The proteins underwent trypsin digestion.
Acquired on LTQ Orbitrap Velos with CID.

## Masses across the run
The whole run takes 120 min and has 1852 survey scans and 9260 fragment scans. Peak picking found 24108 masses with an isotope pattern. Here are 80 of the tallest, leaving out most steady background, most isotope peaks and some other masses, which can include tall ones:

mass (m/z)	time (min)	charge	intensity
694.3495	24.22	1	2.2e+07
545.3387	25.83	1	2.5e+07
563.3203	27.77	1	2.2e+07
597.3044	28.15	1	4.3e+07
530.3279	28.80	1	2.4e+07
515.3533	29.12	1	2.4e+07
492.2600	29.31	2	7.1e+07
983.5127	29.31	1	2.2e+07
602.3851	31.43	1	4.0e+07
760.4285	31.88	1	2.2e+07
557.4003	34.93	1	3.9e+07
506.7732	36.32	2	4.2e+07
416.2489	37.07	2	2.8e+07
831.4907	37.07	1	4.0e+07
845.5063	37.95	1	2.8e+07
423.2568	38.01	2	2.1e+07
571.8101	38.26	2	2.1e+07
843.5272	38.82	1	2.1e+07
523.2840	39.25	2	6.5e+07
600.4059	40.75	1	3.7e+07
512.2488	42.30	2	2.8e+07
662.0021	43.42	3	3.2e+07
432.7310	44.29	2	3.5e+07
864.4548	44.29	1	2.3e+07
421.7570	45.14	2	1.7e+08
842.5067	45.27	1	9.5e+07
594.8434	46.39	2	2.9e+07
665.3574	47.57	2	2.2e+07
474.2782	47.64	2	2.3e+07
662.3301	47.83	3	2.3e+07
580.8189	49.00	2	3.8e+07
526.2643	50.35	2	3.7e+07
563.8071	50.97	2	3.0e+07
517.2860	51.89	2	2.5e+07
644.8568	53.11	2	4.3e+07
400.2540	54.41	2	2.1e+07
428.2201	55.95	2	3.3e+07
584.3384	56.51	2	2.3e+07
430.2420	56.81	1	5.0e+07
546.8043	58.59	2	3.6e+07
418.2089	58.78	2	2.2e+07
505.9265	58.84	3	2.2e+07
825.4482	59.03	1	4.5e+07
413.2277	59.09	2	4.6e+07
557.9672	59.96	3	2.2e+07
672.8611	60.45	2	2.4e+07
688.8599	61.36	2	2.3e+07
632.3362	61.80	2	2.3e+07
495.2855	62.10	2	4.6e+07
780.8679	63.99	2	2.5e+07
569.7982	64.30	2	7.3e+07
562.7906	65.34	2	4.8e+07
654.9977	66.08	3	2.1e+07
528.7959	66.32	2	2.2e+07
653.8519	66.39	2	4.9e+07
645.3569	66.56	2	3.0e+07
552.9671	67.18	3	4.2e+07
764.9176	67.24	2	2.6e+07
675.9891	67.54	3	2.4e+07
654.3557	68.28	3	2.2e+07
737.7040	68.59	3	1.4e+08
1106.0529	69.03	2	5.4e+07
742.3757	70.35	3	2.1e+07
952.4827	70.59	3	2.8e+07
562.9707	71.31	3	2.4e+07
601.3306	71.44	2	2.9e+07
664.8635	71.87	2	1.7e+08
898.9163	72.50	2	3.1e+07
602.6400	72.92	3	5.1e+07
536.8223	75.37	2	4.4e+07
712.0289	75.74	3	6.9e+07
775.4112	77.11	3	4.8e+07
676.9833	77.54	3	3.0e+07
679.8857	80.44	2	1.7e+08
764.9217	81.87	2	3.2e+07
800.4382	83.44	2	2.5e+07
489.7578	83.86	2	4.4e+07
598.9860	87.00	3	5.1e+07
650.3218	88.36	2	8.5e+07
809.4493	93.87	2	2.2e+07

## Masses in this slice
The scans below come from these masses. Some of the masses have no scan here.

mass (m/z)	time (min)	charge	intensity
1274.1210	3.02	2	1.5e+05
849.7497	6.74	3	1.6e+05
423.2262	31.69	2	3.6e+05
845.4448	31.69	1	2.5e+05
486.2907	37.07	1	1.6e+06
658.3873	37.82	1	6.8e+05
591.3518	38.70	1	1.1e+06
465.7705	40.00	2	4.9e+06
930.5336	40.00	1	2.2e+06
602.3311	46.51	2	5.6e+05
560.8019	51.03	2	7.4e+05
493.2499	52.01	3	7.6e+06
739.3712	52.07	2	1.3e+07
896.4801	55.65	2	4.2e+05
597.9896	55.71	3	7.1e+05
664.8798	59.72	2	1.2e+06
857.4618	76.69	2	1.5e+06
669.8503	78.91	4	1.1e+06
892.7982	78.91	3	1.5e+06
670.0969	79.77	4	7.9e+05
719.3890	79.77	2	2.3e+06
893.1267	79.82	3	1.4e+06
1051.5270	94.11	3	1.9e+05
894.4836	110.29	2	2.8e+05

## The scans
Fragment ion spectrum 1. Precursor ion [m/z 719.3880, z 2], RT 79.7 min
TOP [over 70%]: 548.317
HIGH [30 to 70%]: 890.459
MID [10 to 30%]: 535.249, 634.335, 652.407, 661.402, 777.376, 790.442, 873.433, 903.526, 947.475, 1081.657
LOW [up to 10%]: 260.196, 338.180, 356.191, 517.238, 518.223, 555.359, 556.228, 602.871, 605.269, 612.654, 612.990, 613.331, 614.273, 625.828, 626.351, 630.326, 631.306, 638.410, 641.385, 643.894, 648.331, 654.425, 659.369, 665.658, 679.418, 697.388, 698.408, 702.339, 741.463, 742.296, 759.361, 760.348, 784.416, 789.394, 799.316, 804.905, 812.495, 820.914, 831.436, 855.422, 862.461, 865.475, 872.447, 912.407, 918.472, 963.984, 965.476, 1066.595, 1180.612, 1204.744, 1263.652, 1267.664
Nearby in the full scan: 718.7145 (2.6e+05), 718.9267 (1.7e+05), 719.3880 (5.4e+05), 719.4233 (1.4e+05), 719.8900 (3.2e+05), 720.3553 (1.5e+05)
Candidates, best first:
1) AVSNYLEIPLYR | 99%
Interpreted peaks:
548.32 → y4
890.46 → b8
903.53 → y7
661.40 → y5
790.44 → y6
873.43 → b8-NH3
535.25 → b5
777.38 → b7
634.34 → y10++
648.33 → b6
760.35 → b7-NH3
631.31 → b6-NH3
872.45 → b8-H2O
518.22 → b5-NH3
1066.60 → y8
759.36 → b7-H2O
1267.66 → y10
1263.65 → b11
517.24 → b5-H2O
630.33 → b6-H2O
862.46 → a8
338.18 → y2
625.83 → y10-NH3++

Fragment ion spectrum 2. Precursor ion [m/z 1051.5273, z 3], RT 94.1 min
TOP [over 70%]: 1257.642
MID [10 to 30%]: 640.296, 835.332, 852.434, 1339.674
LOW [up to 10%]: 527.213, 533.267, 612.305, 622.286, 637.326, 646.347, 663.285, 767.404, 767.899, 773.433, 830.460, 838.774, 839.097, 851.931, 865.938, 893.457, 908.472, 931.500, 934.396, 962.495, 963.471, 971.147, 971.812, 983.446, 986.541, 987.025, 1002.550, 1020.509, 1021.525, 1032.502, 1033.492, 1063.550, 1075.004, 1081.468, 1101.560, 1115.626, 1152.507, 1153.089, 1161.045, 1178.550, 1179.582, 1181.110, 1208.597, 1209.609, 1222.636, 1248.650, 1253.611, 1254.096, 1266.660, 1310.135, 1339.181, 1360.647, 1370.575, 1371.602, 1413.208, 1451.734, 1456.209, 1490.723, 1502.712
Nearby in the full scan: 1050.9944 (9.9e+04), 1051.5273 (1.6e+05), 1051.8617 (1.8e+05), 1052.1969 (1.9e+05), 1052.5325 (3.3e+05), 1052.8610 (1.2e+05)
Candidates, best first:
1) SVYLSTRPEGSVGSDENWALATGALEEALK as its M+2 isotope | 60%
Interpreted peaks:
830.46 → y8
1002.55 → y10
931.50 → y9
1075.00 → b20++
1161.05 → b22++
1502.71 → b29++
773.43 → y7
865.94 → y16++
1115.63 → y11

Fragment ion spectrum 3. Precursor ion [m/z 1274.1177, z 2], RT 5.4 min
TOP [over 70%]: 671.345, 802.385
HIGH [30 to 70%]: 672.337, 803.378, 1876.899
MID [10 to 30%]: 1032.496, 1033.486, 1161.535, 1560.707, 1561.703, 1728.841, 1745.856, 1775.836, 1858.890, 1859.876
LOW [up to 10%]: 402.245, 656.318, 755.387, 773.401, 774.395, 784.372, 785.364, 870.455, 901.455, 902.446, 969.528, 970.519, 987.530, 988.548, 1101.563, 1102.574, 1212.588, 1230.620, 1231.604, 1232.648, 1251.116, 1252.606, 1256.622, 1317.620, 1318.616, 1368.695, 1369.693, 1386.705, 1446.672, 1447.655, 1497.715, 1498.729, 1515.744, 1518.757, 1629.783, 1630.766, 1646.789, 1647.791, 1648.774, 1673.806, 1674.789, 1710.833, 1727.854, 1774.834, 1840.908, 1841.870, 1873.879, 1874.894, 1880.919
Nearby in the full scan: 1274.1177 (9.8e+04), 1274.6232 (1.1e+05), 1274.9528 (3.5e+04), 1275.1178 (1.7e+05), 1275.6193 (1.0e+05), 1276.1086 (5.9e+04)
Candidates, best first:
1) TTDVTGVVTLNEGVEMVMPGDNIR | 99%
Interpreted peaks:
671.35 → y6
802.39 → y7
1876.90 → b18
1745.86 → b17
1561.70 → y14 M+1
1859.88 → b18-NH3
1728.84 → b17-NH3
1161.54 → y10
1775.84 → y16 M+1
1858.89 → b18-H2O
1560.71 → y14
1032.50 → y9
1727.85 → b17-H2O
1318.62 → y12 M+1
1317.62 → y12
1774.83 → y16
1386.71 → b14
901.46 → y8
969.53 → b10-H2O
1647.79 → b16 M+1
1515.74 → b15
773.40 → b8
987.53 → b10
1230.62 → b12
1646.79 → b16
1446.67 → y13
1369.69 → b14-NH3
1498.73 → b15-NH3
755.39 → b8-H2O
1368.70 → b14-H2O
1673.81 → y15
785.36 → y7-NH3
784.37 → y7-H2O
402.25 → y3
656.32 → b7-H2O
1102.57 → b11 M+1
1101.56 → b11

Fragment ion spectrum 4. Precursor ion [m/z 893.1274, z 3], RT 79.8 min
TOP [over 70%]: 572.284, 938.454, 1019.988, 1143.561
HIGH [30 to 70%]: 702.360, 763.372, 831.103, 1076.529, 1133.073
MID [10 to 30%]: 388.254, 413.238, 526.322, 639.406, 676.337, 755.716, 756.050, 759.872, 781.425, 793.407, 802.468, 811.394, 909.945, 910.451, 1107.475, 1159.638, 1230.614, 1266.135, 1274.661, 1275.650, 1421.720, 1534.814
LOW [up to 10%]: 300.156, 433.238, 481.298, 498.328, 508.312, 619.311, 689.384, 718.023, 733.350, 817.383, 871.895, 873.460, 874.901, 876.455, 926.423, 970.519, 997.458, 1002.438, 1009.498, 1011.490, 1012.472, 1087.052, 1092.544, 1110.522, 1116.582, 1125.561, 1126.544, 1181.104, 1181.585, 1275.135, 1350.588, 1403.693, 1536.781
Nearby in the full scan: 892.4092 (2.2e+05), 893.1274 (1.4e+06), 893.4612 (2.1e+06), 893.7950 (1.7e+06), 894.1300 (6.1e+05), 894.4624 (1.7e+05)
Candidates, best first:
1) ADLLLLYGGKDDFIPEEERN[Deamidated]AVAK | 95%
Interpreted peaks:
1019.99 → y18++
1143.56 → y10
938.45 → y17++
572.28 → y10++
1076.53 → y19++
1133.07 → y20++
831.10 → y22+++
702.36 → y12++
639.41 → b6
1274.66 → b12
526.32 → b5
1534.81 → b14
1421.72 → b13
759.87 → y13++
802.47 → b7
1266.14 → b23++
1230.61 → b22++
413.24 → b4
910.45 → y16++ M+1
388.25 → y4
793.41 → y21+++
1159.64 → b11
909.95 → y16++
1126.54 → y10-NH3
1125.56 → y10-H2O
508.31 → b5-H2O
817.38 → y14++
498.33 → a5
300.16 → b3

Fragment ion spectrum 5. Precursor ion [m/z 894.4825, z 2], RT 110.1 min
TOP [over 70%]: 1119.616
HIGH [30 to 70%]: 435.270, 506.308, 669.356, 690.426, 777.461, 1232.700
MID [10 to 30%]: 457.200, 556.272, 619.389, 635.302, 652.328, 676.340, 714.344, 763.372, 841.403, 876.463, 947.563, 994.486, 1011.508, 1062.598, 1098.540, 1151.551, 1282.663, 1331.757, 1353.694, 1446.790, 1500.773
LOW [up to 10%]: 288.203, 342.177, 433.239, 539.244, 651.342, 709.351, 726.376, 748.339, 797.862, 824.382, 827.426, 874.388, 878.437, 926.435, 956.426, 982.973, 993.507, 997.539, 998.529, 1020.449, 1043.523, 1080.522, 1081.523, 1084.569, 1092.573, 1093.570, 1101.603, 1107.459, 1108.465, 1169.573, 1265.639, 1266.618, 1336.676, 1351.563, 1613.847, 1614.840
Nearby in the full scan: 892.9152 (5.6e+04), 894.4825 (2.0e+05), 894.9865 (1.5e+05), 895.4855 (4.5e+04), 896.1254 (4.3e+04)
Candidates, best first:
1) NNLN[Deamidated]VLGDGLSALAFLR | 98%
Interpreted peaks:
1119.62 → y11
1232.70 → y12
777.46 → y7
506.31 → y4
669.36 → b6
435.27 → y3
690.43 → y6
947.56 → y9
619.39 → y5
1011.51 → b10
556.27 → b5
652.33 → b6-NH3
1282.66 → b13
841.40 → b8
1353.69 → b14
1446.79 → y14
1062.60 → y10
1151.55 → b12-H2O
457.20 → b4
994.49 → b10-NH3
1098.54 → b11
1331.76 → y13
1500.77 → b15
539.24 → b5-NH3
1169.57 → b12
726.38 → b7
1265.64 → b13-NH3
1614.84 → b16 M+1
1336.68 → b14-NH3
1081.52 → b11-NH3
1613.85 → b16
824.38 → b8-NH3
342.18 → b3
993.51 → b10-H2O
709.35 → b7-NH3
1080.52 → b11-H2O
288.20 → y2
651.34 → b6-H2O
1101.60 → y11-H2O

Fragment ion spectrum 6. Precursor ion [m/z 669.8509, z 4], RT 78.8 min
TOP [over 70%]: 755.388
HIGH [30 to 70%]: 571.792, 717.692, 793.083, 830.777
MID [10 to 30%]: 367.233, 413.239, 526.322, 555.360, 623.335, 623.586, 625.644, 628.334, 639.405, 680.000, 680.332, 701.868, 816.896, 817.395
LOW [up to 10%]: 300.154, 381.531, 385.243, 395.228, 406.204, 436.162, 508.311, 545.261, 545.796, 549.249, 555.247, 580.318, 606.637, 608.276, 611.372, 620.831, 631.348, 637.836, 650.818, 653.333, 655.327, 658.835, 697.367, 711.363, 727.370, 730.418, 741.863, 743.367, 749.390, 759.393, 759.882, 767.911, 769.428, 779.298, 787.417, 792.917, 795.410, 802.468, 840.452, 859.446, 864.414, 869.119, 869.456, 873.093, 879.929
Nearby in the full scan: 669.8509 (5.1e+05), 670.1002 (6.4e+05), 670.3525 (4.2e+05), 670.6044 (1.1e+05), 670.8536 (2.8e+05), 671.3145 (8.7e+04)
Relative to scan 4, this peptide measures about 0.99 Da lighter. The peaks in common include that scan's b3, b4, b5, b6 and b7. Moved by the same mass, divided by the ion's charge: that scan's y10++ to 571.79, y12++ to 701.87, y14++ to 816.90, y21+++ to 793.08, y22+++ to 830.78.
Candidates, best first:
1) ADLLLLYGGKDDFIPEEERNAVAK | 99%
Interpreted peaks:
755.39 → y20+++
571.79 → y10++
830.78 → y22+++
717.69 → y19+++
793.08 → y21+++
625.64 → y17+++
680.33 → y18+++ M+1
623.59 → y22++++ M+1
526.32 → b5
680.00 → y18+++
623.34 → y22++++
628.33 → y11++
639.41 → b6
817.40 → y14++ M+1
701.87 → y12++
816.90 → y14++
413.24 → b4
395.23 → b4-H2O
637.84 → b12++
767.91 → b14++
711.36 → b13++
300.15 → b3
869.46 → y23+++ M+1
802.47 → b7
606.64 → y16+++
508.31 → b5-H2O
580.32 → b11++
385.24 → a4
381.53 → y10+++
869.12 → y23+++
406.20 → internal-YGGK
769.43 → y7-H2O

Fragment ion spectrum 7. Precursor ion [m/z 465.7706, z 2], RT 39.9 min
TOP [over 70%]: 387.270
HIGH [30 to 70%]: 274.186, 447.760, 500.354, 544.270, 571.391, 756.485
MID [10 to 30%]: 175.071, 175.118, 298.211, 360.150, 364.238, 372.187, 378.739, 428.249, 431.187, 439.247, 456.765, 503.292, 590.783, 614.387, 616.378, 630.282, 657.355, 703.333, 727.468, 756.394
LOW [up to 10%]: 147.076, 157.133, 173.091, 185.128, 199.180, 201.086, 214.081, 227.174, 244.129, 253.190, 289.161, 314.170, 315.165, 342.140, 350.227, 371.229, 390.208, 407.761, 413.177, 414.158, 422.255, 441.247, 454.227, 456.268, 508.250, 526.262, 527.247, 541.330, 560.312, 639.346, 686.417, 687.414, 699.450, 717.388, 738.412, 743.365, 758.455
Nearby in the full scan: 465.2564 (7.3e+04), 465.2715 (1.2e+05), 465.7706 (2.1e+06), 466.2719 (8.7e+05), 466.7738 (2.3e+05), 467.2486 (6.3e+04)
Candidates, best first:
1) SSGQAILVR | 99%
Interpreted peaks:
387.27 → y3
571.39 → y5
500.35 → y4
544.27 → b6
274.19 → y2
378.74 → y7++
360.15 → b4
431.19 → b5
175.12 → y1
657.36 → b7
456.77 → prec-H2O++
298.21 → internal-AIL
175.07 → b2
526.26 → b6-H2O
342.14 → b4-H2O
699.45 → y6
413.18 → b5-H2O
157.13 → internal-AI-CO
199.18 → internal-IL-CO
422.26 → y8++
214.08 → b3-H2O
147.08 → a2
227.17 → internal-IL
350.23 → y6++
527.25 → b6-NH3
414.16 → b5-NH3
185.13 → internal-AI
639.35 → b7-H2O
738.41 → b8-H2O

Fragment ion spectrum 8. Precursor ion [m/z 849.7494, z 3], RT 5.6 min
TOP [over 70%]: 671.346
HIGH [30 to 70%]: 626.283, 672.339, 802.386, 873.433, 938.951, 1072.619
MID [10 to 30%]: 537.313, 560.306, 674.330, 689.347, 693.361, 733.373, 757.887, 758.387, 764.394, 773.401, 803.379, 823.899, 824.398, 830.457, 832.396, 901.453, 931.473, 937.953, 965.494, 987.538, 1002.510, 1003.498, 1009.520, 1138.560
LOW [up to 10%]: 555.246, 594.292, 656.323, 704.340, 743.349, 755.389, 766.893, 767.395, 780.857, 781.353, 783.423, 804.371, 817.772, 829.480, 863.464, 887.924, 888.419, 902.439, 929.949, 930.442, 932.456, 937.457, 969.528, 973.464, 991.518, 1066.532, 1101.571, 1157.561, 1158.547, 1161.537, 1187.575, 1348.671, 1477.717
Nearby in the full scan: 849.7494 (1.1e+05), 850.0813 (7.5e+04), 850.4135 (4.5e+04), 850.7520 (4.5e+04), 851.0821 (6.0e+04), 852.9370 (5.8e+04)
Same neutral mass as scan 3, in a different charge state and at about the same time. Shared peaks include that scan's b8, b10, b11, y6, y7, y8 and y10.
Candidates, best first:
1) TTDVTGVVTLNEGVEMVMPGDNIR | 90%
Interpreted peaks:
671.35 → y6
802.39 → y7
773.40 → b8
674.33 → b7
937.95 → y17++ M+1
901.45 → y8
987.54 → b10
781.35 → y14++ M+1
656.32 → b7-H2O
888.42 → y16++ M+1
1101.57 → b11
937.46 → y17++
780.86 → y14++
887.92 → y16++
1161.54 → y10
755.39 → b8-H2O
969.53 → b10-H2O

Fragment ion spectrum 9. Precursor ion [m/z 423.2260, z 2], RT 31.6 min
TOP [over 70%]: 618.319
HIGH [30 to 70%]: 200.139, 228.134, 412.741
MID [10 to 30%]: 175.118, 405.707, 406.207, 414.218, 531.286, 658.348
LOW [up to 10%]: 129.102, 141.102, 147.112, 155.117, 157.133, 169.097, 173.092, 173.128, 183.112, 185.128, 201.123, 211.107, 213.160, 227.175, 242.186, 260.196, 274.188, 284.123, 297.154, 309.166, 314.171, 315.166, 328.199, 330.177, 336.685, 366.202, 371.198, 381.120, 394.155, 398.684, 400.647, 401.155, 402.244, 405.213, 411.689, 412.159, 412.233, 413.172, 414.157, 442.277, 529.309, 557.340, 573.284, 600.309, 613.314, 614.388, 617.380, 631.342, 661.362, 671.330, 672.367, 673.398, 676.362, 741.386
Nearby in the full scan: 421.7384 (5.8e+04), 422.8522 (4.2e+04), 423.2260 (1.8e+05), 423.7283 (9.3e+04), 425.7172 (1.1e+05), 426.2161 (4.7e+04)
Candidates, best first:
1) NLSEQVR | 90%
Interpreted peaks:
618.32 → y5
200.14 → a2
228.13 → b2
414.22 → prec-H2O++
531.29 → y4
175.12 → y1
183.11 → internal-LS-H2O
297.15 → b3-H2O
201.12 → internal-LS
274.19 → y2
600.31 → y5-H2O
315.17 → b3
402.24 → y3
366.20 → y6++
211.11 → b2-NH3
173.13 → internal-LS-CO
671.33 → b6

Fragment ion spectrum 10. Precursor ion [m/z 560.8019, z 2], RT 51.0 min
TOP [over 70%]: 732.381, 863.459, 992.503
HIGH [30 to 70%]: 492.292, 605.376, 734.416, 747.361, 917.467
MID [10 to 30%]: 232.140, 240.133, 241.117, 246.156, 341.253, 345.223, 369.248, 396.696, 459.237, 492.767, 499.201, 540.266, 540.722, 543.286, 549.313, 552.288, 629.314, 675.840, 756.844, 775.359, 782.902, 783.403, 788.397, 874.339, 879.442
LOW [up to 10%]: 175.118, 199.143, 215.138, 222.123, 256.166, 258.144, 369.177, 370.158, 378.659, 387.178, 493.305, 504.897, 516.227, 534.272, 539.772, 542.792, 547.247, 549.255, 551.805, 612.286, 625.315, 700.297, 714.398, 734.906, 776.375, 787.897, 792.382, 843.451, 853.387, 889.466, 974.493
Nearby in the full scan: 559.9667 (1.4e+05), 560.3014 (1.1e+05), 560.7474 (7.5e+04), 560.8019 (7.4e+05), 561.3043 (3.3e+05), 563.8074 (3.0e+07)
Candidates, best first:
1) KEEEIFLGR | 99%
Interpreted peaks:
992.50 → y8
863.46 → y7
492.29 → y4
734.42 → y6
605.38 → y5
552.29 → prec-NH3++
345.22 → y3
240.13 → b2-H2O
629.31 → b5
232.14 → y2
499.20 → b4-NH3
241.12 → b2-NH3
516.23 → b4
776.38 → b6
889.47 → b7
370.16 → b3-NH3
974.49 → y8-H2O
612.29 → b5-NH3
258.14 → b2
175.12 → y1
369.18 → b3-H2O

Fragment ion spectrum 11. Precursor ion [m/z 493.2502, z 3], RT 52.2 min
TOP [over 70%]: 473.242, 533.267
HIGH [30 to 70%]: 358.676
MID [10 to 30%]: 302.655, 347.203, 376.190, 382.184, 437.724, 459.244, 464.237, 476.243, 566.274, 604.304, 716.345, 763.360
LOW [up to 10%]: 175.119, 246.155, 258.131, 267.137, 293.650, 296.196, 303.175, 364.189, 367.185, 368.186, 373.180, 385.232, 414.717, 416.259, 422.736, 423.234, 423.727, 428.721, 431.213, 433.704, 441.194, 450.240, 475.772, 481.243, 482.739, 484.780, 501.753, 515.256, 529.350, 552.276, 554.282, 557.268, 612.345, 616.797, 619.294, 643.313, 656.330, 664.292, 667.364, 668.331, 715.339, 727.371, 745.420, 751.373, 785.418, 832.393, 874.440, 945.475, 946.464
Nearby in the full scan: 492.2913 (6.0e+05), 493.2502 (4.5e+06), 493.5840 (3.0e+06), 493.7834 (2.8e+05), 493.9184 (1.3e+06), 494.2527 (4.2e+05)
Candidates, best first:
1) AGIRDVDFAGETAR | 99%
Interpreted peaks:
473.24 → b9++
533.27 → y5
437.72 → b8++
604.30 → y6
464.24 → b9-H2O++
347.20 → y3
566.27 → b11++
302.66 → y6++
376.19 → y7++
476.24 → y4
874.44 → b8
727.37 → b7
515.26 → y5-H2O
364.19 → b7++
616.80 → b12++
246.16 → y2
258.13 → y5-H2O++
293.65 → y6-H2O++
267.14 → y5++
557.27 → b11-H2O++
175.12 → y1
428.72 → b8-H2O++
945.48 → b9
612.35 → b6
643.31 → b13-H2O++
751.37 → y7
501.75 → b10++
433.70 → y8++
367.19 → y7-H2O++

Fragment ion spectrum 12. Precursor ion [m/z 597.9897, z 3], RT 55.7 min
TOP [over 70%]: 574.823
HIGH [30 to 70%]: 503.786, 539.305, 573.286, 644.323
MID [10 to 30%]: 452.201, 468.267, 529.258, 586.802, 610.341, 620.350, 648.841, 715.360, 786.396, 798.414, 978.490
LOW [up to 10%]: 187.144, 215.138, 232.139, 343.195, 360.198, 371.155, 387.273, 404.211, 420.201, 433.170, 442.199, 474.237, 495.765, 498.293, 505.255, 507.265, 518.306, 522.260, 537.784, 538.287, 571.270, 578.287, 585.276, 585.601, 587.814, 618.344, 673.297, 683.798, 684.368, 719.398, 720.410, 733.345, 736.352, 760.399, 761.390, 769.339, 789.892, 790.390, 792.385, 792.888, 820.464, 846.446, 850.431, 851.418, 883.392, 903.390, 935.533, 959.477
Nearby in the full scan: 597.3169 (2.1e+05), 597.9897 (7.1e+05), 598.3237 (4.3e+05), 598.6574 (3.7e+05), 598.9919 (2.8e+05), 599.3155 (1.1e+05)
Candidates, best first:
1) APVAVVAAGAGAAAAAPAEEK | 90%
Interpreted peaks:
573.29 → y5
644.32 → y6
715.36 → y7
786.40 → y8
935.53 → b12

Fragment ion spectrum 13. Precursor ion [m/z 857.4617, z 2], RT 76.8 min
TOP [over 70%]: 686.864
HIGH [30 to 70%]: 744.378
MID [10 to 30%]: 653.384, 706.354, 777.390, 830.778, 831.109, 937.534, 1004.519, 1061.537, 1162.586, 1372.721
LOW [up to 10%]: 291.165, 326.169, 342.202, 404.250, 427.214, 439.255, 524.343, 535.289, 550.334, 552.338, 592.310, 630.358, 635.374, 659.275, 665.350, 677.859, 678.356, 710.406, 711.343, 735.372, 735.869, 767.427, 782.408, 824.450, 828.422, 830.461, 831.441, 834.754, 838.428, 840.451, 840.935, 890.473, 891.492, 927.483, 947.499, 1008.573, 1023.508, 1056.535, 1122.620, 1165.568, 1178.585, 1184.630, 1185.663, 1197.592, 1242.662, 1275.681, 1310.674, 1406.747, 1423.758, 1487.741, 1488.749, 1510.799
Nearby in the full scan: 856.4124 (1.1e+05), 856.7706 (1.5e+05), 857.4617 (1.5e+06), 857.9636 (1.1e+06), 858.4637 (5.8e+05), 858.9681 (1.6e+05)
Candidates, best first:
1) LIDPITGGGIANGMISGK | 99%
Interpreted peaks:
686.86 → y15++
744.38 → y16++
1061.54 → y12
1162.59 → y13
777.39 → y8
653.38 → b6
706.35 → y7
937.53 → b10
1372.72 → y15
1004.52 → y11
1423.76 → b15
592.31 → y6
552.34 → b5
947.50 → y10
710.41 → b7
678.36 → y15-NH3++
1008.57 → b11
291.17 → y3
677.86 → y15-H2O++
404.25 → y4
767.43 → b8
1488.75 → y16 M+1
1487.74 → y16
890.47 → y9
824.45 → b9
342.20 → b3
635.37 → b6-H2O
735.87 → y16-NH3++
1310.67 → b14
735.37 → y16-H2O++
524.34 → a5
1122.62 → b12
439.26 → b4
1510.80 → b16
326.17 → internal-IDP
1275.68 → y14
535.29 → y5

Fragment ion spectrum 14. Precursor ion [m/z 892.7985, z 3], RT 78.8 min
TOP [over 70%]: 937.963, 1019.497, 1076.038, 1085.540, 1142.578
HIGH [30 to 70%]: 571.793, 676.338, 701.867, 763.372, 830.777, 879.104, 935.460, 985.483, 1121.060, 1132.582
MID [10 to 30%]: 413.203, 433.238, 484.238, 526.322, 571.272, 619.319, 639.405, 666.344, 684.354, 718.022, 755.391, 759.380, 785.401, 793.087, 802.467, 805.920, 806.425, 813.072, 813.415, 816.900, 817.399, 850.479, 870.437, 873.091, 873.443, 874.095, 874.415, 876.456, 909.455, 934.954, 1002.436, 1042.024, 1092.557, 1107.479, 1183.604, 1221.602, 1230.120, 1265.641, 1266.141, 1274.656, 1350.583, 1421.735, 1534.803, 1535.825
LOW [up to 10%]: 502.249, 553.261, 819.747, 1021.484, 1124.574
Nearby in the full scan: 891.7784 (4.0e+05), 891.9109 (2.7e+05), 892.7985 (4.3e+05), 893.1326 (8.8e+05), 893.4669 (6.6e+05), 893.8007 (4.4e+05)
Same neutral mass as scan 6, at another charge and at about the same time. Shared peaks include that scan's b5, b6, b7, y10++, y12++, y14++, y21+++ and y22+++.
Candidates, best first:
1) ADLLLLYGGKDDFIPEEERNAVAK | 99%
Interpreted peaks:
1019.50 → y18++
1142.58 → y10
937.96 → y17++
1076.04 → y19++
571.79 → y10++
1132.58 → y20++
701.87 → y12++
830.78 → y22+++
526.32 → b5
1274.66 → b12
759.38 → y13++
639.41 → b6
1266.14 → b23++ M+1
1421.74 → b13
1230.12 → b22++
802.47 → b7
1534.80 → b14
909.46 → y16++
793.09 → y21+++
1221.60 → b22-NH3++
817.40 → y14++ M+1
1265.64 → b23++
816.90 → y14++
1124.57 → y10-H2O

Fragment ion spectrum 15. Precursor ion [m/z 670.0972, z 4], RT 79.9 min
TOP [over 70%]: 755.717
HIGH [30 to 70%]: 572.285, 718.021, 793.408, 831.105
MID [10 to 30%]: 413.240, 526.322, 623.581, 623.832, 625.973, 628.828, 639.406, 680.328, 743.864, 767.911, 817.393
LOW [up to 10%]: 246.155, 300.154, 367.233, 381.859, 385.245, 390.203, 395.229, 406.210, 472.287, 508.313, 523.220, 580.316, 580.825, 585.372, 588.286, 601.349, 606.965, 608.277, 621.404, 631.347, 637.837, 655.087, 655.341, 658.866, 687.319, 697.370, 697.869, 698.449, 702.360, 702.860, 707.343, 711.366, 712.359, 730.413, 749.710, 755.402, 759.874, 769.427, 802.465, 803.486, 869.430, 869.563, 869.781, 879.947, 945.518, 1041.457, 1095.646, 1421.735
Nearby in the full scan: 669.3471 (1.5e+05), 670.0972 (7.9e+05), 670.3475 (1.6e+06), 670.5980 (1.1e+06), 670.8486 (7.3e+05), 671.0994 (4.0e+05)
The same neutral mass as scan 4, at another charge and at about the same time. The peaks in common include scan 4's b7, b13, y10++, y12++, y13++, y14++, y21+++ and y22+++.
Candidates, best first:
1) ADLLLLYGGKDDFIPEEERN[Deamidated]AVAK | 80%
Interpreted peaks:
755.72 → y20+++
572.29 → y10++
793.41 → y21+++
831.11 → y22+++
718.02 → y19+++
625.97 → y17+++
623.83 → y22++++ M+1
526.32 → b5
639.41 → b6
623.58 → y22++++
767.91 → b14++
817.39 → y14++
628.83 → y11++
413.24 → b4
680.33 → y18+++
702.86 → b13-NH3++
395.23 → b4-H2O
711.37 → b13++
300.15 → b3
702.36 → y12++
802.47 → b7
606.97 → y16+++
508.31 → b5-H2O
637.84 → b12++
381.86 → y10+++
406.21 → internal-YGGK
759.87 → y13++
580.32 → b11++
385.25 → a4
1421.74 → b13

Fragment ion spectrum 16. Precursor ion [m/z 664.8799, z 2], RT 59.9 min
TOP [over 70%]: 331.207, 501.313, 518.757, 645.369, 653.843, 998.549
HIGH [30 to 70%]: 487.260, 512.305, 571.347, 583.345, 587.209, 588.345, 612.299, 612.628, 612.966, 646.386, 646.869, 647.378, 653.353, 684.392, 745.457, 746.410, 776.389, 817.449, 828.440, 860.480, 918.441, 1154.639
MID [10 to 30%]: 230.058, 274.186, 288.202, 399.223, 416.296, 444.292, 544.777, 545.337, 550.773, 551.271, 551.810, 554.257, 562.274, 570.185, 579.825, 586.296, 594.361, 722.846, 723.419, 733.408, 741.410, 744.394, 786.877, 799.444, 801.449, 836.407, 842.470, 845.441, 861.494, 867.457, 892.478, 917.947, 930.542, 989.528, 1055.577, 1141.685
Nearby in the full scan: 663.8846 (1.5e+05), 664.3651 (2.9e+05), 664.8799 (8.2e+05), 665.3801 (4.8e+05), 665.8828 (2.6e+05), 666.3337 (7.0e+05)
Candidates, best first:
1) AVEVLATGSGIGVR | 99%
Interpreted peaks:
331.21 → y3
645.37 → y7
501.31 → y5
998.55 → b11
684.39 → b7
512.31 → b5
588.35 → y6
746.41 → y8
583.35 → b6
817.45 → y9
828.44 → b9
1154.64 → b13
799.44 → y9-H2O
741.41 → b8
274.19 → y2
1055.58 → b12
444.29 → y4
399.22 → b4
930.54 → y10
579.83 → y12++
867.46 → b10-H2O

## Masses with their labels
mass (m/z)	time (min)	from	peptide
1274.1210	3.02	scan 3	TTDVTGVVTLNEGVEMVMPGDNIR
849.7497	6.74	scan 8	TTDVTGVVTLNEGVEMVMPGDNIR
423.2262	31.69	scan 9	NLSEQVR
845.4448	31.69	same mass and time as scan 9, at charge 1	NLSEQVR
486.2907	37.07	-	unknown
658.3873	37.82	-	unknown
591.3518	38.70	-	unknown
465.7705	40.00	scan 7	SSGQAILVR
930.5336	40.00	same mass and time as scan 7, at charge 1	SSGQAILVR
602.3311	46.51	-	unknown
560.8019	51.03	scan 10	KEEEIFLGR
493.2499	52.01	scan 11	AGIRDVDFAGETAR
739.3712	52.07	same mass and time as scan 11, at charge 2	AGIRDVDFAGETAR
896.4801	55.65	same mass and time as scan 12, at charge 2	APVAVVAAGAGAAAAAPAEEK
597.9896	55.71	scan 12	APVAVVAAGAGAAAAAPAEEK
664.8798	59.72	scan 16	AVEVLATGSGIGVR
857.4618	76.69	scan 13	LIDPITGGGIANGMISGK
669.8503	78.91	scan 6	ADLLLLYGGKDDFIPEEERNAVAK
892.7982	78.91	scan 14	ADLLLLYGGKDDFIPEEERNAVAK
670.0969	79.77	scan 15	ADLLLLYGGKDDFIPEEERN[Deamidated]AVAK (uncertain)
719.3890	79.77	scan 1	AVSNYLEIPLYR
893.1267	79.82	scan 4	ADLLLLYGGKDDFIPEEERN[Deamidated]AVAK
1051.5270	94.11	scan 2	SVYLSTRPEGSVGSDENWALATGALEEALK as its M+2 isotope (uncertain)
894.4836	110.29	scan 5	NNLN[Deamidated]VLGDGLSALAFLR